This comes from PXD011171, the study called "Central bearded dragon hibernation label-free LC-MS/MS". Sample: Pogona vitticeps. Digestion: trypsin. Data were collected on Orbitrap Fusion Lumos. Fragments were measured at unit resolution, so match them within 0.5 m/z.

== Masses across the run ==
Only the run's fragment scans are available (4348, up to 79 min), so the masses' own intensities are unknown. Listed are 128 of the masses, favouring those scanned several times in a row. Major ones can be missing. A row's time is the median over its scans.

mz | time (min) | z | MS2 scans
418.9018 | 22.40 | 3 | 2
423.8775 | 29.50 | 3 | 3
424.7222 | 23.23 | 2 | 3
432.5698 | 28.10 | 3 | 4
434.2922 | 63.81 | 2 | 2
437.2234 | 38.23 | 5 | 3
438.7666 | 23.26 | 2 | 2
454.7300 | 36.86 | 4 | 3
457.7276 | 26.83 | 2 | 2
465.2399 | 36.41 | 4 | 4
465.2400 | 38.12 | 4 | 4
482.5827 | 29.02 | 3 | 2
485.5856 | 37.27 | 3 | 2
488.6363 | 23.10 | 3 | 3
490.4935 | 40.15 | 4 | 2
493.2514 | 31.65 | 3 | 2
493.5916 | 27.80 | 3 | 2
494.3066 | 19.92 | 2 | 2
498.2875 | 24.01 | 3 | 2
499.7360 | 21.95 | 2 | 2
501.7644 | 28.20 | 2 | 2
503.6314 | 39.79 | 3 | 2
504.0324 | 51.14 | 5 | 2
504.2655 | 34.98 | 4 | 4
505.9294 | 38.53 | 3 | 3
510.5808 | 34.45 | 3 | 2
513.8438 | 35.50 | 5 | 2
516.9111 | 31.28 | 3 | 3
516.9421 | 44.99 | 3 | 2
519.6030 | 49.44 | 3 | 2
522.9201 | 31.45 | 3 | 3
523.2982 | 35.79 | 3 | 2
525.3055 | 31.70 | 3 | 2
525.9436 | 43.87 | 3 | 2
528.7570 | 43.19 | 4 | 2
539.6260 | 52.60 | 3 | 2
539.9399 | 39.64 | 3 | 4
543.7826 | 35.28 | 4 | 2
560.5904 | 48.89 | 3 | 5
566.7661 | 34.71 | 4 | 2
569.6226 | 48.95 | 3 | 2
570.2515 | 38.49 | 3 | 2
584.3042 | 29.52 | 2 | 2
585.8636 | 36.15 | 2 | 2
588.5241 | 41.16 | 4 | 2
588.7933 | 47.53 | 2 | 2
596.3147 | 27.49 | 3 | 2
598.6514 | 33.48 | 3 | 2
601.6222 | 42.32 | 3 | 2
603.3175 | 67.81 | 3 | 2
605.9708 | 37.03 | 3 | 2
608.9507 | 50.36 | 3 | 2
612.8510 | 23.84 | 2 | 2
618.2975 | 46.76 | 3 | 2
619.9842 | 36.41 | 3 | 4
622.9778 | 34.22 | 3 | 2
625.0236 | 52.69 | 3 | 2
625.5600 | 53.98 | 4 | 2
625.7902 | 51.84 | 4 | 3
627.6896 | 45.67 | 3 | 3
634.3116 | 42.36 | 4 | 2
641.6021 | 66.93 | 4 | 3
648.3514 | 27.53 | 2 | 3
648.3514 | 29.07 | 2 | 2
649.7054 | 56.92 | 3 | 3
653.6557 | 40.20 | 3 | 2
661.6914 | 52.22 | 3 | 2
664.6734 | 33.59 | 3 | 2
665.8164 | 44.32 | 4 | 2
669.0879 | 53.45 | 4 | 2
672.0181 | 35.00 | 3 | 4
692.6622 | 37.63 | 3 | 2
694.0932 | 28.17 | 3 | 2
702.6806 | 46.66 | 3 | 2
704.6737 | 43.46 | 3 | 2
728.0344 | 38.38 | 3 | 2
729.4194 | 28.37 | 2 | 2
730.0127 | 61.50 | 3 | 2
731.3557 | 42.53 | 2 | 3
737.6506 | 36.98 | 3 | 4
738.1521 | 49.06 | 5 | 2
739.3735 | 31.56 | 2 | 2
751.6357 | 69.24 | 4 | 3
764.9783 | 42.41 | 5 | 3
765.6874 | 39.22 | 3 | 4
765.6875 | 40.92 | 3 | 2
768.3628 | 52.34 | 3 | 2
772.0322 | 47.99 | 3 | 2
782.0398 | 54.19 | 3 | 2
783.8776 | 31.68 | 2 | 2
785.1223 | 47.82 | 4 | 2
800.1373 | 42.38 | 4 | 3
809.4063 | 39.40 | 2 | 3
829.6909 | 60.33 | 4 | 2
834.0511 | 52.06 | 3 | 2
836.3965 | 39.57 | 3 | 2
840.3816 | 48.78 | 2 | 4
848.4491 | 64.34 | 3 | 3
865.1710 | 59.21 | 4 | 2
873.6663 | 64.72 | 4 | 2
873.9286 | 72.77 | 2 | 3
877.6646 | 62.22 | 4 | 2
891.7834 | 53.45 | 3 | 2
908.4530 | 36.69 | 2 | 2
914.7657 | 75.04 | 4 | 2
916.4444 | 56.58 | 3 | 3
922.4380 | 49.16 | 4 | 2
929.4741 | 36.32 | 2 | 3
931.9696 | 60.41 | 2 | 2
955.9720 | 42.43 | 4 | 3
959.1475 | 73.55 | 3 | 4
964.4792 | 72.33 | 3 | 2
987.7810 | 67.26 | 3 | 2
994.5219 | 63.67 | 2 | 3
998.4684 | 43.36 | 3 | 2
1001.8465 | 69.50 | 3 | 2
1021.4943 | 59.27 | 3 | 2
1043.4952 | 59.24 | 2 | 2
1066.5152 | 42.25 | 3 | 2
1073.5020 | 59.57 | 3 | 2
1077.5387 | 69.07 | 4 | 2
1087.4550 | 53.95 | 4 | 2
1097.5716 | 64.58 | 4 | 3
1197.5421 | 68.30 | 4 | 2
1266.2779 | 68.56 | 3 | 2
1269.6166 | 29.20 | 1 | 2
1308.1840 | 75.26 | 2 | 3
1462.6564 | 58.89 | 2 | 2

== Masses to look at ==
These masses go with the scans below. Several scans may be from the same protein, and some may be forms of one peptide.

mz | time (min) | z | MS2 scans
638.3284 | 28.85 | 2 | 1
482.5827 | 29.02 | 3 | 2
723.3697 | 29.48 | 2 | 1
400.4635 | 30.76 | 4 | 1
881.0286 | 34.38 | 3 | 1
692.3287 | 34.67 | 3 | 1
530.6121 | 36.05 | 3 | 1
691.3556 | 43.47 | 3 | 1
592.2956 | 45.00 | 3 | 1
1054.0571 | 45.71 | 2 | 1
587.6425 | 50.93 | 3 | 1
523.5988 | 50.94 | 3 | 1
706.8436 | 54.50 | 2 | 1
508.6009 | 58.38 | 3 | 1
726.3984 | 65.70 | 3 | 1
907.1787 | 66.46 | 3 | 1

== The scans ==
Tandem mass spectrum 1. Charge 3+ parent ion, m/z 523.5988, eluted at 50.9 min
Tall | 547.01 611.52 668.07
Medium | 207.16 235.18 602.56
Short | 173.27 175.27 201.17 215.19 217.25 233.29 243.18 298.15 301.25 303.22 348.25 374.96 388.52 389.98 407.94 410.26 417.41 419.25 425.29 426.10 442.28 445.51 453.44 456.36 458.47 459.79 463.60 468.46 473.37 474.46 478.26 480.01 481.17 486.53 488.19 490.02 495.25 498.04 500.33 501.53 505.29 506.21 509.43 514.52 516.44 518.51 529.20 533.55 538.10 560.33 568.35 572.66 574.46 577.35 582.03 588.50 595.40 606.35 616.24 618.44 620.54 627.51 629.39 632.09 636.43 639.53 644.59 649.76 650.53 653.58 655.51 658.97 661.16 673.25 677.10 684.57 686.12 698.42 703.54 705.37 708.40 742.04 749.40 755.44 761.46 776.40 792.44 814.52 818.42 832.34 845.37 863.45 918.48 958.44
Fragment ions: y1+ +R (175.27), y4+ +AAR (473.37), y10++ (518.51), y11++ +G (547.01), y12++ +E (611.52), y13++ +L (668.07), b2+ +SF (235.18), b3+ +L (348.25), y12-H2O++ (602.56), a2+ (207.16)
Call: SFLEGGEASFAAARR (98%)

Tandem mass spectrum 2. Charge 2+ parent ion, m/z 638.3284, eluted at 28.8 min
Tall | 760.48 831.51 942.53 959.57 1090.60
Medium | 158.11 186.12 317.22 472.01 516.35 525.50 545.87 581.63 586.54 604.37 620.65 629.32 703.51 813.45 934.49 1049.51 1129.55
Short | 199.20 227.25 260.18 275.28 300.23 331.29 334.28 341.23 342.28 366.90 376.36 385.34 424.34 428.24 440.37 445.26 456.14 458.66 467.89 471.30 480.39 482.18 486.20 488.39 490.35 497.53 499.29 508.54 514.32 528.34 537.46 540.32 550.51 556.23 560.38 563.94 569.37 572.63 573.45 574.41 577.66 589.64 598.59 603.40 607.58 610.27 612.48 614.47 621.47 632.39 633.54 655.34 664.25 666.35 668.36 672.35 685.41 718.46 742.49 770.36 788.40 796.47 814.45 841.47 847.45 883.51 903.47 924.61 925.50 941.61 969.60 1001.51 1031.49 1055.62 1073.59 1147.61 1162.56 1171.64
Fragment ions: y2+ +KK (275.28), y3+ +T (376.36), y4+ +N (490.35), y5+ +N (604.37), y6+ +V (703.51), y7+ +G (760.48), y8+ +A (831.51), y9+ +Q (959.57), y10+ +M (1090.60), y10++ (545.87), y11++ +A (581.63), b2+ +NA (186.12), b3+ +M (317.22), b4+ +Q (445.26), b5+ +A (516.35), b7+ +GV (672.35), b10+ +NNT (1001.51), b11+ +K (1129.55), y6-H2O+ (685.41), y7-H2O+ (742.49), y8-H2O+ (813.45), y9-H2O+ (941.61), y9-NH3+ (942.53), y10-NH3+ (1073.59), b3-NH3+ (300.23), b4-NH3+ (428.24), b5-NH3+ (499.29), b6-NH3+ (556.23), b7-NH3+ (655.34), b9-NH3+ (883.51), a2+ (158.11), precursor-H2O++ (629.32)
Call: NAMQAGVNNTKK (99%)

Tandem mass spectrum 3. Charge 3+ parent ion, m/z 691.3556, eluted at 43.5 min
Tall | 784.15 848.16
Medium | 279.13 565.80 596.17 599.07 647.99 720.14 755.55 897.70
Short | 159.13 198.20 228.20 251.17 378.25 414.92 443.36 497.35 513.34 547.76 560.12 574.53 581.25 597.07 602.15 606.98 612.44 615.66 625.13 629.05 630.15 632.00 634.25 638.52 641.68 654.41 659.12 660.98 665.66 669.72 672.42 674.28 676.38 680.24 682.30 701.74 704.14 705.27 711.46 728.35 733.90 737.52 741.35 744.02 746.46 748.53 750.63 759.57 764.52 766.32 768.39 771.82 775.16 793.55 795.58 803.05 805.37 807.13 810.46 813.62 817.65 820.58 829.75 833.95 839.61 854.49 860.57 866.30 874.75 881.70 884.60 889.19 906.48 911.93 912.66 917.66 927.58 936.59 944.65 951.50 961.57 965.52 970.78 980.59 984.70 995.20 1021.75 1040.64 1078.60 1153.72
Fragment ions: y5+ (672.42), y10++ (606.98), y12++ +PE (720.14), y13++ +A (755.55), y14++ +G (784.15), y15++ +K (848.16), y16++ +V (897.70), y16+++ (599.07), y17+++ +F (647.99), b2+ +MF (279.13), b3+ +V (378.25), b6+ +KGA (634.25), b8+ +PE (860.57), y14-H2O++ (775.16), a2+ (251.17), b11++ or y15+++ (565.80)
Call: MFVKGAPEGVIDRC[Carbamidomethyl]THVR (99%)

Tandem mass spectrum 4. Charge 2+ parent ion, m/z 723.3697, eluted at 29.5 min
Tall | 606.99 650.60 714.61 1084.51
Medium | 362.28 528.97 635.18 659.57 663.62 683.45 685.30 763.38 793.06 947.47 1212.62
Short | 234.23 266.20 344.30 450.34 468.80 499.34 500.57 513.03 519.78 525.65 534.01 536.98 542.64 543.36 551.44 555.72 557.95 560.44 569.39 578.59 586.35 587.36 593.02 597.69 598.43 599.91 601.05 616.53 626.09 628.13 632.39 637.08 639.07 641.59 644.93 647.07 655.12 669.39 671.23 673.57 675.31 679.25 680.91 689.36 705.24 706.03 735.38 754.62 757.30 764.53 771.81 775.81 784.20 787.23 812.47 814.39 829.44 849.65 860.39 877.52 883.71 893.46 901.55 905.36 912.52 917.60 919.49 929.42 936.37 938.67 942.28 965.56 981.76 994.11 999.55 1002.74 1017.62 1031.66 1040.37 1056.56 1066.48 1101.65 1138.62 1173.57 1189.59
Fragment ions: y2+ +SK (234.23), y3+ +K (362.28), y4+ +H (499.34), y5+ +S (586.35), y6+ +P (683.45), y7+ +E (812.47), y10+ +ARV (1138.62), b6+ (763.38), b7+ +P (860.39), b8+ +S (947.47), b9+ +H (1084.51), b10+ +K (1212.62), b10++ (606.99), b11++ +S (650.60), y3-H2O+ (344.30), y8-H2O+ (893.46), b8-H2O+ (929.42), b9-H2O+ (1066.48), a9+ (1056.56), precursor-H2O++ (714.61), b6+ M+1 (764.53)
Call: C[Carbamidomethyl]FARVEPSHKSK (99%)

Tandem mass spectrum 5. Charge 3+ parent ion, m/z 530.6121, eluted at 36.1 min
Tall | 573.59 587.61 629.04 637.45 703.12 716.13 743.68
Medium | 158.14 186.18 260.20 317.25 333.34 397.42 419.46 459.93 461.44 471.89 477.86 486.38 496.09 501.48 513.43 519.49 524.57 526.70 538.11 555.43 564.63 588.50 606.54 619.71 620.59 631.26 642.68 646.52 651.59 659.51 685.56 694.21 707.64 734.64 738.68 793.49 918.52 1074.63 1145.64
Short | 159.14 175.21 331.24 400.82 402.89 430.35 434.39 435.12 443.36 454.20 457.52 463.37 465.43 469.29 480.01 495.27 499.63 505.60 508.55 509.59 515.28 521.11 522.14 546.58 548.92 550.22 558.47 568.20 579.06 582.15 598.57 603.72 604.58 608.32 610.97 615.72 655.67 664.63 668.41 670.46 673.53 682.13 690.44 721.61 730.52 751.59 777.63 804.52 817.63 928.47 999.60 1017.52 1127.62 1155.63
Relative to scan 2, the neutral mass is about 314.17 Da heavier. The peaks in common include that scan's b2+ and b3+. Moved by the same mass: that scan's y3+ to 690.44 (y5+ here), y4+ to 804.52 (y6+ here), y5+ to 918.52 (y7+ here), y7+ to 1074.63 (y9+ here), y8+ to 1145.64 (y10+ here).
Fragment ions: y2+ +WK (333.34), y3+ +K (461.44), y5+ +TK (690.44), y6+ +N (804.52), y6++ (402.89), y7+ +N (918.52), y7++ (459.93), y9+ +GV (1074.63), y9++ (538.11), y10+ +A (1145.64), y10++ (573.59), y11++ +Q (637.45), y12++ +M (703.12), y12+++ (469.29), y13++ +A (738.68), b2+ +NA (186.18), b3+ +M (317.25), b10++ (501.48), y3-H2O+ (443.36), y8-H2O+ (999.60), b12-H2O++ (620.59), a2+ (158.14)
Call: NAMQAGVNNTKKWK (99%)

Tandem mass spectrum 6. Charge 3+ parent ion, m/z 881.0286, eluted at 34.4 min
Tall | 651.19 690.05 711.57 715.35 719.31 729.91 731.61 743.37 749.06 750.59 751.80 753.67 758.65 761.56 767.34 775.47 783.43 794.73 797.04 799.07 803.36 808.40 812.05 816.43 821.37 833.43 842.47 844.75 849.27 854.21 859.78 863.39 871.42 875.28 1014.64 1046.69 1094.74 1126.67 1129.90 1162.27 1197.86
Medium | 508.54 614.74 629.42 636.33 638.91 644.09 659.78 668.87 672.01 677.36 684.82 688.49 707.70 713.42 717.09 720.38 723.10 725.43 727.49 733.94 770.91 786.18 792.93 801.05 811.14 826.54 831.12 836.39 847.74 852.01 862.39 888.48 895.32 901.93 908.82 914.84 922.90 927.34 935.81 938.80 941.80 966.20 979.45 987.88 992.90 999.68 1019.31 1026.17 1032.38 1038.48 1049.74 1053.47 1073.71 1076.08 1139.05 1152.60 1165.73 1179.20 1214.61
Fragment ions: y6+ (842.47), y12++ (751.80), y14++ +GK (844.75), y15++ +D (901.93), y17++ +C[Carbamidomethyl]E (1046.69), y18++ +C[Carbamidomethyl] (1126.67), y19++ +A (1162.27), precursor-H2O+++ (875.28)
Call: C[Carbamidomethyl]SAAC[Carbamidomethyl]C[Carbamidomethyl]EDGKASM[Oxidation]QQVHQC[Carbamidomethyl]IER (90%)

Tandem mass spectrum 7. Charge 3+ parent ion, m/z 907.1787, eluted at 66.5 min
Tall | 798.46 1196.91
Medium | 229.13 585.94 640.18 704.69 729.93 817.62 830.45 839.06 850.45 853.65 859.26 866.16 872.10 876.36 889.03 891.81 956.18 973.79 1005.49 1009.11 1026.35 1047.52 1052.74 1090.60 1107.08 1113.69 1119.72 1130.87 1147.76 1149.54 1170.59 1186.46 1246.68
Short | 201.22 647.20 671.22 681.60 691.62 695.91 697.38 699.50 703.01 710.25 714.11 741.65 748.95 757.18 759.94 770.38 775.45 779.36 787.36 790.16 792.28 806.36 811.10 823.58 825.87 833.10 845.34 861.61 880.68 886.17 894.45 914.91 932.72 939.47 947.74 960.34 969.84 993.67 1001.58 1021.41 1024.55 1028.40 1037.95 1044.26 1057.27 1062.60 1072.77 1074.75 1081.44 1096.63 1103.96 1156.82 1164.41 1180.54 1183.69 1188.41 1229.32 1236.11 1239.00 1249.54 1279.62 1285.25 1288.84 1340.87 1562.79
Fragment ions: y7+ (830.45), y10+ +PAD (1113.69), y12+ +KV (1340.87), y14++ +GD (757.18), y15++ +V (806.36), y17++ +VA (891.81), y18++ +E (956.18), y19++ +V (1005.49), y20++ +I (1062.60), y21++ +D (1119.72), y23++ +PG (1196.91), y23+++ (798.46), b2+ +DI (229.13), b7+ (710.25), y6-H2O+ (699.50), y10-NH3+ (1096.63), b11-H2O+ (1090.60), b14-H2O++ (681.60), a2+ (201.22), y24++ or b13-H2O+ (1246.68)
Call: DIVPGDIVEVAVGDKVPADIRITSIK (99%)

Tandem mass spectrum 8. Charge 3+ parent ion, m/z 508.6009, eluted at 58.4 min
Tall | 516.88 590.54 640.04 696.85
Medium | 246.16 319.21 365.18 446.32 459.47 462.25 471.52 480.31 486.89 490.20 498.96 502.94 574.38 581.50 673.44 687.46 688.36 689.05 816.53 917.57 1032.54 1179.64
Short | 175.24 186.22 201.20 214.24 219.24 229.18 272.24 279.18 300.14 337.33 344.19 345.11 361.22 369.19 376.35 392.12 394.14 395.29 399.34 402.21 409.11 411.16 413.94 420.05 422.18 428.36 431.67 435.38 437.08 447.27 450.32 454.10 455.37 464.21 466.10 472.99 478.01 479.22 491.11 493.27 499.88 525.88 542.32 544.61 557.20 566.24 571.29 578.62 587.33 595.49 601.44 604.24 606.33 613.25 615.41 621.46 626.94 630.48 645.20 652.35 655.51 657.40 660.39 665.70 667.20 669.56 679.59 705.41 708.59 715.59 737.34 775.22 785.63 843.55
Fragment ions: y1+ +R (175.24), y4+ +GLT (446.32), y5+ +K (574.38), y6+ +L (687.46), y7+ +E (816.53), y8+ +T (917.57), y8++ (459.47), y9+ +D (1032.54), y9++ (516.88), y10+ +F (1179.64), y10++ (590.54), y11++ +V (640.04), y12++ +N (696.85), b2+ +MN (246.16), y10-H2O++ (581.50), b3+ or y9+++ (345.11), precursor-H2O+++ (502.94), y4+ M+1 (447.27), y6+ M+1 (688.36)
Call: MNVFDTELKGLTR (99%)

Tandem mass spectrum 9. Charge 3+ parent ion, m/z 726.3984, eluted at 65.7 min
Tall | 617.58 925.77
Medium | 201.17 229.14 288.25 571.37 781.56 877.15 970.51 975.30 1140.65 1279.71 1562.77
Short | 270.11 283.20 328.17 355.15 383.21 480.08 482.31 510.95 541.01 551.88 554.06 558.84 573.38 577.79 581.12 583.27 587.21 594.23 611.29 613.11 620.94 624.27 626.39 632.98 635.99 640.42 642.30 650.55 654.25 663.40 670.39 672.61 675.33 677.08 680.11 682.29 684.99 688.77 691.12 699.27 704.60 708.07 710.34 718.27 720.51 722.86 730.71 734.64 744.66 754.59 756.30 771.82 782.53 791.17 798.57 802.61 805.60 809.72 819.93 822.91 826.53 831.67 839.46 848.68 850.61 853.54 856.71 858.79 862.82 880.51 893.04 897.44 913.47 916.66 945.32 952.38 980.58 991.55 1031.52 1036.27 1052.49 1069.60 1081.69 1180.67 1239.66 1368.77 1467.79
Relative to scan 7, the neutral mass is about 542.34 Da lighter. The peaks in common include scan 7's b2+ and b7+. Moved by the same mass, divided by the ion's charge: scan 7's y7+ to 288.25 (y2+ here), y10+ to 571.37 (y5+ here), y12+ to 798.57 (y7+ here), y18++ to 684.99 (y13++ here), y19++ to 734.64 (y14++ here).
Fragment ions: y2+ +IR (288.25), y5+ +PAD (571.37), y6+ +V (670.39), y7+ +K (798.57), y8+ +D (913.47), y9+ +G (970.51), y10+ +V (1069.60), y11+ +A (1140.65), y12+ +V (1239.66), y13+ +E (1368.77), y13++ (684.99), y14+ +V (1467.79), y14++ (734.64), y17++ +GDI (877.15), y18++ +P (925.77), y18+++ (617.58), y19++ +V (975.30), b2+ +DI (229.14), b3+ +V (328.17), b5+ +PG (482.31), b7+ +DI (710.34), b15++ (754.59), a2+ (201.17), y12-H2O++ or y18-H2O+++ (611.29), y7-NH3+ or a8+ (781.56)
Call: DIVPGDIVEVAVGDKVPADIR (99%)

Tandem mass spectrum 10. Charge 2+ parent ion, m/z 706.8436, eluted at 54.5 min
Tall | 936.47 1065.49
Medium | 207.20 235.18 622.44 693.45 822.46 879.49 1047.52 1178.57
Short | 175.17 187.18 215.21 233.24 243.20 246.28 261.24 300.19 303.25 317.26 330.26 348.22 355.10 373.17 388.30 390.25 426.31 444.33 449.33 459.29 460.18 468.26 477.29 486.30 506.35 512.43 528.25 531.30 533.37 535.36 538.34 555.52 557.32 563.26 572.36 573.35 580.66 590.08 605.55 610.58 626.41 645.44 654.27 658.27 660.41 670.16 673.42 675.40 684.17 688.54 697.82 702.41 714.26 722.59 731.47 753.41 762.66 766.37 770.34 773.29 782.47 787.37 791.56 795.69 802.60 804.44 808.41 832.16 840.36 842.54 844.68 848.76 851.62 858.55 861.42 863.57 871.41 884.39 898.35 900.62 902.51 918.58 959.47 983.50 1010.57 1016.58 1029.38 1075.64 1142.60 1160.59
Against scan 1, the neutral mass is about 156.10 Da lighter. The peaks in common include scan 1's b2+, b3+ and y1+. Moved by the same mass, divided by the ion's charge: that scan's y4+ to 317.26 (y3+ here), y13++ to 590.08 (y12++ here).
Fragment ions: y1+ +R (175.17), y2+ +A (246.28), y3+ +A (317.26), y4+ +A (388.30), y5+ +F (535.36), y6+ +S (622.44), y7+ +A (693.45), y8+ +E (822.46), y9+ +G (879.49), y10+ +G (936.47), y11+ +E (1065.49), y12+ +L (1178.57), y12++ (590.08), b2+ +SF (235.18), b3+ +L (348.22), b4+ +E (477.29), y3-NH3+ (300.19), y10-H2O+ (918.58), y11-H2O+ (1047.52), a2+ (207.20), precursor-H2O++ (697.82)
Call: SFLEGGEASFAAAR (99%)

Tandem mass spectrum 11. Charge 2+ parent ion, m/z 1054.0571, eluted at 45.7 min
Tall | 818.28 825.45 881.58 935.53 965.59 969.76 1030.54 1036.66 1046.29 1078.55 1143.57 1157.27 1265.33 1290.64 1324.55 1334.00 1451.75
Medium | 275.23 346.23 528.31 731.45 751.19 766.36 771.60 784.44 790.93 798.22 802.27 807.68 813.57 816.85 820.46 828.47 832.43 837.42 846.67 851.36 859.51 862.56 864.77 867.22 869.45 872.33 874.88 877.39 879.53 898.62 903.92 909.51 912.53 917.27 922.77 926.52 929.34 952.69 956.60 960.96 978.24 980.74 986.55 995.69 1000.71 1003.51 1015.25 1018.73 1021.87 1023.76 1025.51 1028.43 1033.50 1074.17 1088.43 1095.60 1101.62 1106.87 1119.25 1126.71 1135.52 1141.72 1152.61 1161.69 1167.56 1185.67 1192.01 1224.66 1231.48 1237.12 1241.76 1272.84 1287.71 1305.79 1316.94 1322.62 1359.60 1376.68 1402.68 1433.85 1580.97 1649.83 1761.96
Fragment ions: y3+ +AGK (275.23), y4+ +A (346.23), y8+ (731.45), y9+ +S (818.28), y10+ +F (965.59), y11+ +L (1078.55), y14+ +KNM (1451.75), y19++ (1018.73), b5+ (528.31), b7+ +KK (784.44), b8+ +N (898.62), b12+ (1376.68), b16+ (1761.96), b18++ +AA (952.69), b7-H2O+ (766.36), b12-NH3+ (1359.60), b16++ or b8-NH3+ (881.58), b13+ or y14-H2O+ (1433.85)
Call: AVNQDKKNMLFSGTNIAAGK (90%)

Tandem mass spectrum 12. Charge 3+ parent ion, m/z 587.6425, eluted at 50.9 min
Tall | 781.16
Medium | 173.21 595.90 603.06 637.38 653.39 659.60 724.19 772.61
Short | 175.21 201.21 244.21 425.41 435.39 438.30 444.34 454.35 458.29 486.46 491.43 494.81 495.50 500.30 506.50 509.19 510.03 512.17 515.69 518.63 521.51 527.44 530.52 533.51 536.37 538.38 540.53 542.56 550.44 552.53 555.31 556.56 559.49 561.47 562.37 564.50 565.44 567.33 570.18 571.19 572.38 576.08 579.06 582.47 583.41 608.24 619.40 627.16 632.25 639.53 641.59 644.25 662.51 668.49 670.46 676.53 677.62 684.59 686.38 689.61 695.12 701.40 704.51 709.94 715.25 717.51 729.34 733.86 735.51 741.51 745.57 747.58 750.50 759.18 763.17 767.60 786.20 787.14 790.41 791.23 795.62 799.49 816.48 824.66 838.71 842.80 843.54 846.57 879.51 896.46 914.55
Fragment ions: y1+ +R (175.21), y4+ +RQL (572.38), y8++ (494.81), y10++ +TD (603.06), y11++ +L (659.60), y12++ +E (724.19), y13++ +N (781.16), b2+ +SI (201.21), a2+ (173.21)
Call: SINELTDLSTDRQLR (99%)

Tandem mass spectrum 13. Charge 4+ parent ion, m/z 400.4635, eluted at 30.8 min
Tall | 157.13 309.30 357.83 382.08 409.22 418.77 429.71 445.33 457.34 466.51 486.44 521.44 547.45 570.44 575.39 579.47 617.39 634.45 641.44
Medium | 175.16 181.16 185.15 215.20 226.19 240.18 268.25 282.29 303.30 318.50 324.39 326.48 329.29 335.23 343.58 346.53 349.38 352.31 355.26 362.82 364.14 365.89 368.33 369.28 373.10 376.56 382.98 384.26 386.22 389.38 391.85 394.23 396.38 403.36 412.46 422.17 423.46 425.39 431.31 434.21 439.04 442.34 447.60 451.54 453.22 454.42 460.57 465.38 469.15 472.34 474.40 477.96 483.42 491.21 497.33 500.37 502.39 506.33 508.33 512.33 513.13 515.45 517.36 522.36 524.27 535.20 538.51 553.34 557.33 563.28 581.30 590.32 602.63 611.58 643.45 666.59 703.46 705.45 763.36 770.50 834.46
Fragment ions: y2+ +RK (303.30), y4+ +AM[Oxidation] (521.44), y5+ +L (634.45), y6+ +A (705.45), y7+ +E (834.46), y8++ +H (486.44), y10++ +AD (579.47), y11++ +K (643.45), b2+ +AL (185.15), b4+ +EK (442.34), b9++ (483.42), b11++ +LA (575.39), a2+ (157.13), y4+ M+1 (522.36)
Call: ALEKADHEALAM[Oxidation]RK (99%)

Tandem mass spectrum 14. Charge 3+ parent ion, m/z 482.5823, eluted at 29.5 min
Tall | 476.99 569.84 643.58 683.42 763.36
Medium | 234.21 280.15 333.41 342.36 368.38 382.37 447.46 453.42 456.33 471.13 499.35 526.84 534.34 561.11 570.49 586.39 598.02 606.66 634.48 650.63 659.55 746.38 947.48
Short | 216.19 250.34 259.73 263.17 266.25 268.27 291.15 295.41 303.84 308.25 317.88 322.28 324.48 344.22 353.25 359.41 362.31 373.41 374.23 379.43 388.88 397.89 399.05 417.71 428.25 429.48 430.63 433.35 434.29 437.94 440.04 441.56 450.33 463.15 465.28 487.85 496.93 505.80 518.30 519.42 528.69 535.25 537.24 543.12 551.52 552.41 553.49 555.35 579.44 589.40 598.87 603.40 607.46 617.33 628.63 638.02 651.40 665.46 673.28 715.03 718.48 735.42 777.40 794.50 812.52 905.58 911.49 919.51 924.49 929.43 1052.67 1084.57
The same neutral mass as scan 4, at another charge and at about the same time. Shared peaks include that scan's b10++, b11++, y2+, y3+, y4+, y5+, y6+ and y7+.
Fragment ions: y2+ +SK (234.21), y3+ +K (362.31), y4+ +H (499.35), y5+ +S (586.39), y6+ +P (683.42), y6++ (342.36), y7+ +E (812.52), y8+ +V (911.49), y8++ (456.33), y10++ +AR (569.84), y11++ +F (643.58), b4++ (268.27), b6+ +VE (763.36), b6++ (382.37), b8+ +PS (947.48), b9+ +H (1084.57), b10++ +K (606.66), b11++ +S (650.63), y2-H2O+ (216.19), y3-H2O+ (344.22), y6-H2O+ (665.46), y6-H2O++ (333.41), y8-H2O++ (447.46), b4-NH3+ (518.30), b5-NH3+ (617.33), b6-NH3+ (746.38), b8-H2O++ (465.28), b10-H2O++ (598.02), a2+ (280.15), b5+ or y11-H2O++ (634.48), precursor-H2O+++ (476.99), b4-NH3+ M+1 (519.42)
Call: C[Carbamidomethyl]FARVEPSHKSK (99%)

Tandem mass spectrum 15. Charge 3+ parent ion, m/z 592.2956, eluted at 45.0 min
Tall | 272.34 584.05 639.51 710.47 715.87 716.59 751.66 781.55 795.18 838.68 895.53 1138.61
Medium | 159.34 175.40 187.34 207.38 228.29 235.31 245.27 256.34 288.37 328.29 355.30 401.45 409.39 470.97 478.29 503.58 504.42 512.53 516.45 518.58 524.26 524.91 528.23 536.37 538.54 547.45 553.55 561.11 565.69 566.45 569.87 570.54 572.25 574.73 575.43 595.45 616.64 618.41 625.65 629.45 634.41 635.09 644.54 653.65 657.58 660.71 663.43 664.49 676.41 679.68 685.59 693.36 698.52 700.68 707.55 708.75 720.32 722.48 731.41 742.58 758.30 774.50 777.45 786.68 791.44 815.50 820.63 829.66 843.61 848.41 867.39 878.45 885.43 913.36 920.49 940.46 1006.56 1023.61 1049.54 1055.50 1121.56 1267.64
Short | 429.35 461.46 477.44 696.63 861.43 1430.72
Fragment ions: y2+ +IR (288.37), y3+ +L (401.45), y4+ +H (538.54), y5+ +T (639.51), y6+ +A (710.47), y7+ +A (781.55), y8+ +N (895.53), y9+ +Q (1023.61), y9++ (512.53), y10+ +D (1138.61), y10++ (569.87), y11+ +E (1267.64), y11++ (634.41), y12+ +Y (1430.72), y12++ (715.87), y13++ +A (751.66), y14++ +S (795.18), y15++ +S (838.68), y9-NH3+ (1006.56), y10-NH3+ (1121.56)
Call: VSSAYEDQNAATHLIR (99%)

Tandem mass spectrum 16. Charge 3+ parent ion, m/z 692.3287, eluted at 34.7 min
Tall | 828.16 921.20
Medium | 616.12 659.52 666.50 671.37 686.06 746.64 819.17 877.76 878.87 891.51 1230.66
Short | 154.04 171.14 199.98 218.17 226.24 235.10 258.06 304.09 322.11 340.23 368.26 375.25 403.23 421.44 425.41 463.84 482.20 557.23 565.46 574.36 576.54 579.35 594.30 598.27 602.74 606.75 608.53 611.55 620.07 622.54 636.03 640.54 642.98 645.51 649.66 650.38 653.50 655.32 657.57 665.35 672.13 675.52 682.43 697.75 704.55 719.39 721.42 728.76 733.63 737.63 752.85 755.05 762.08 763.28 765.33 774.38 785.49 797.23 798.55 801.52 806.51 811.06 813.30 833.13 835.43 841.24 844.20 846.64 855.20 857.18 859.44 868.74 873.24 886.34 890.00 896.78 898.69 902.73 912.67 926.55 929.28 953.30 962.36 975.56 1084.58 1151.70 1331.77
Fragment ions: y8+ (891.51), y11+ +PNK (1230.66), y11++ (616.12), y12+ +T (1331.77), y12++ (666.50), y13++ +C[Carbamidomethyl] (746.64), y14++ +Y (828.16), y15++ +V (877.76), y16++ +S (921.20), b2+ +SM[Oxidation] (235.10), b3+ +S (322.11), y14-H2O++ (819.17), b3-H2O+ (304.09)
Call: SM[Oxidation]SVYC[Carbamidomethyl]TPNKPSRTAMTK (99%)

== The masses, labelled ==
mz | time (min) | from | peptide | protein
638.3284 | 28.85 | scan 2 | NAMQAGVNNTKK | NDUFS4
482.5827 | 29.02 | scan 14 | C[Carbamidomethyl]FARVEPSHKSK | ATP2A2
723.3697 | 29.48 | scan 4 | C[Carbamidomethyl]FARVEPSHKSK | ATP2A2
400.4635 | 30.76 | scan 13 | ALEKADHEALAM[Oxidation]RK | BCAP31
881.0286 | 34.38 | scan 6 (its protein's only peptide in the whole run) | C[Carbamidomethyl]SAAC[Carbamidomethyl]C[Carbamidomethyl]EDGKASM[Oxidation]QQVHQC[Carbamidomethyl]IER | FAM136A (rests on one peptide)
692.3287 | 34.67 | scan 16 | SM[Oxidation]SVYC[Carbamidomethyl]TPNKPSRTAMTK | ATP2A2
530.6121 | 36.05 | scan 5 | NAMQAGVNNTKKWK | NDUFS4
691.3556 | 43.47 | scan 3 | MFVKGAPEGVIDRC[Carbamidomethyl]THVR | ATP2A2
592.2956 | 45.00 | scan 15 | VSSAYEDQNAATHLIR | PDP1
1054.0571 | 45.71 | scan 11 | AVNQDKKNMLFSGTNIAAGK | ATP2A2
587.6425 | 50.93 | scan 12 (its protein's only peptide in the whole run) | SINELTDLSTDRQLR | CFAP418 (rests on one peptide)
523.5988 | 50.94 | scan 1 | SFLEGGEASFAAARR | Oxaloacetate tautomerase fahd2, mitochondrial (A0A6J0SLW4)
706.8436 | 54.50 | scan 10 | SFLEGGEASFAAAR | Oxaloacetate tautomerase fahd2, mitochondrial (A0A6J0SLW4)
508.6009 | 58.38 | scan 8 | MNVFDTELKGLTR | ATP2A2
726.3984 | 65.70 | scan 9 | DIVPGDIVEVAVGDKVPADIR | ATP2A2
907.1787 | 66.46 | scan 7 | DIVPGDIVEVAVGDKVPADIRITSIK | ATP2A2

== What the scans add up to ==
- Scans 1 and 10: 2 peptides of Oxaloacetate tautomerase fahd2, mitochondrial (LOC110072118, A0A6J0SLW4). These scans cover residues 82-96 of its 328 residues.
- Scans 2 and 5: 2 peptides of NADH dehydrogenase [ubiquinone] iron-sulfur protein 4, mitochondrial (NDUFS4, A0A6J0SSG8). These scans cover residues 90-103 of its 180 residues.
- Scans 3, 4, 7, 8, 9, 11, 14 and 16: 7 peptides of Calcium-transporting ATPase (ATP2A2, A0ABM5F2E0). These scans cover residues 144-169, 199-218, 452-464, 493-528 and 674-685 of its 1042 residues.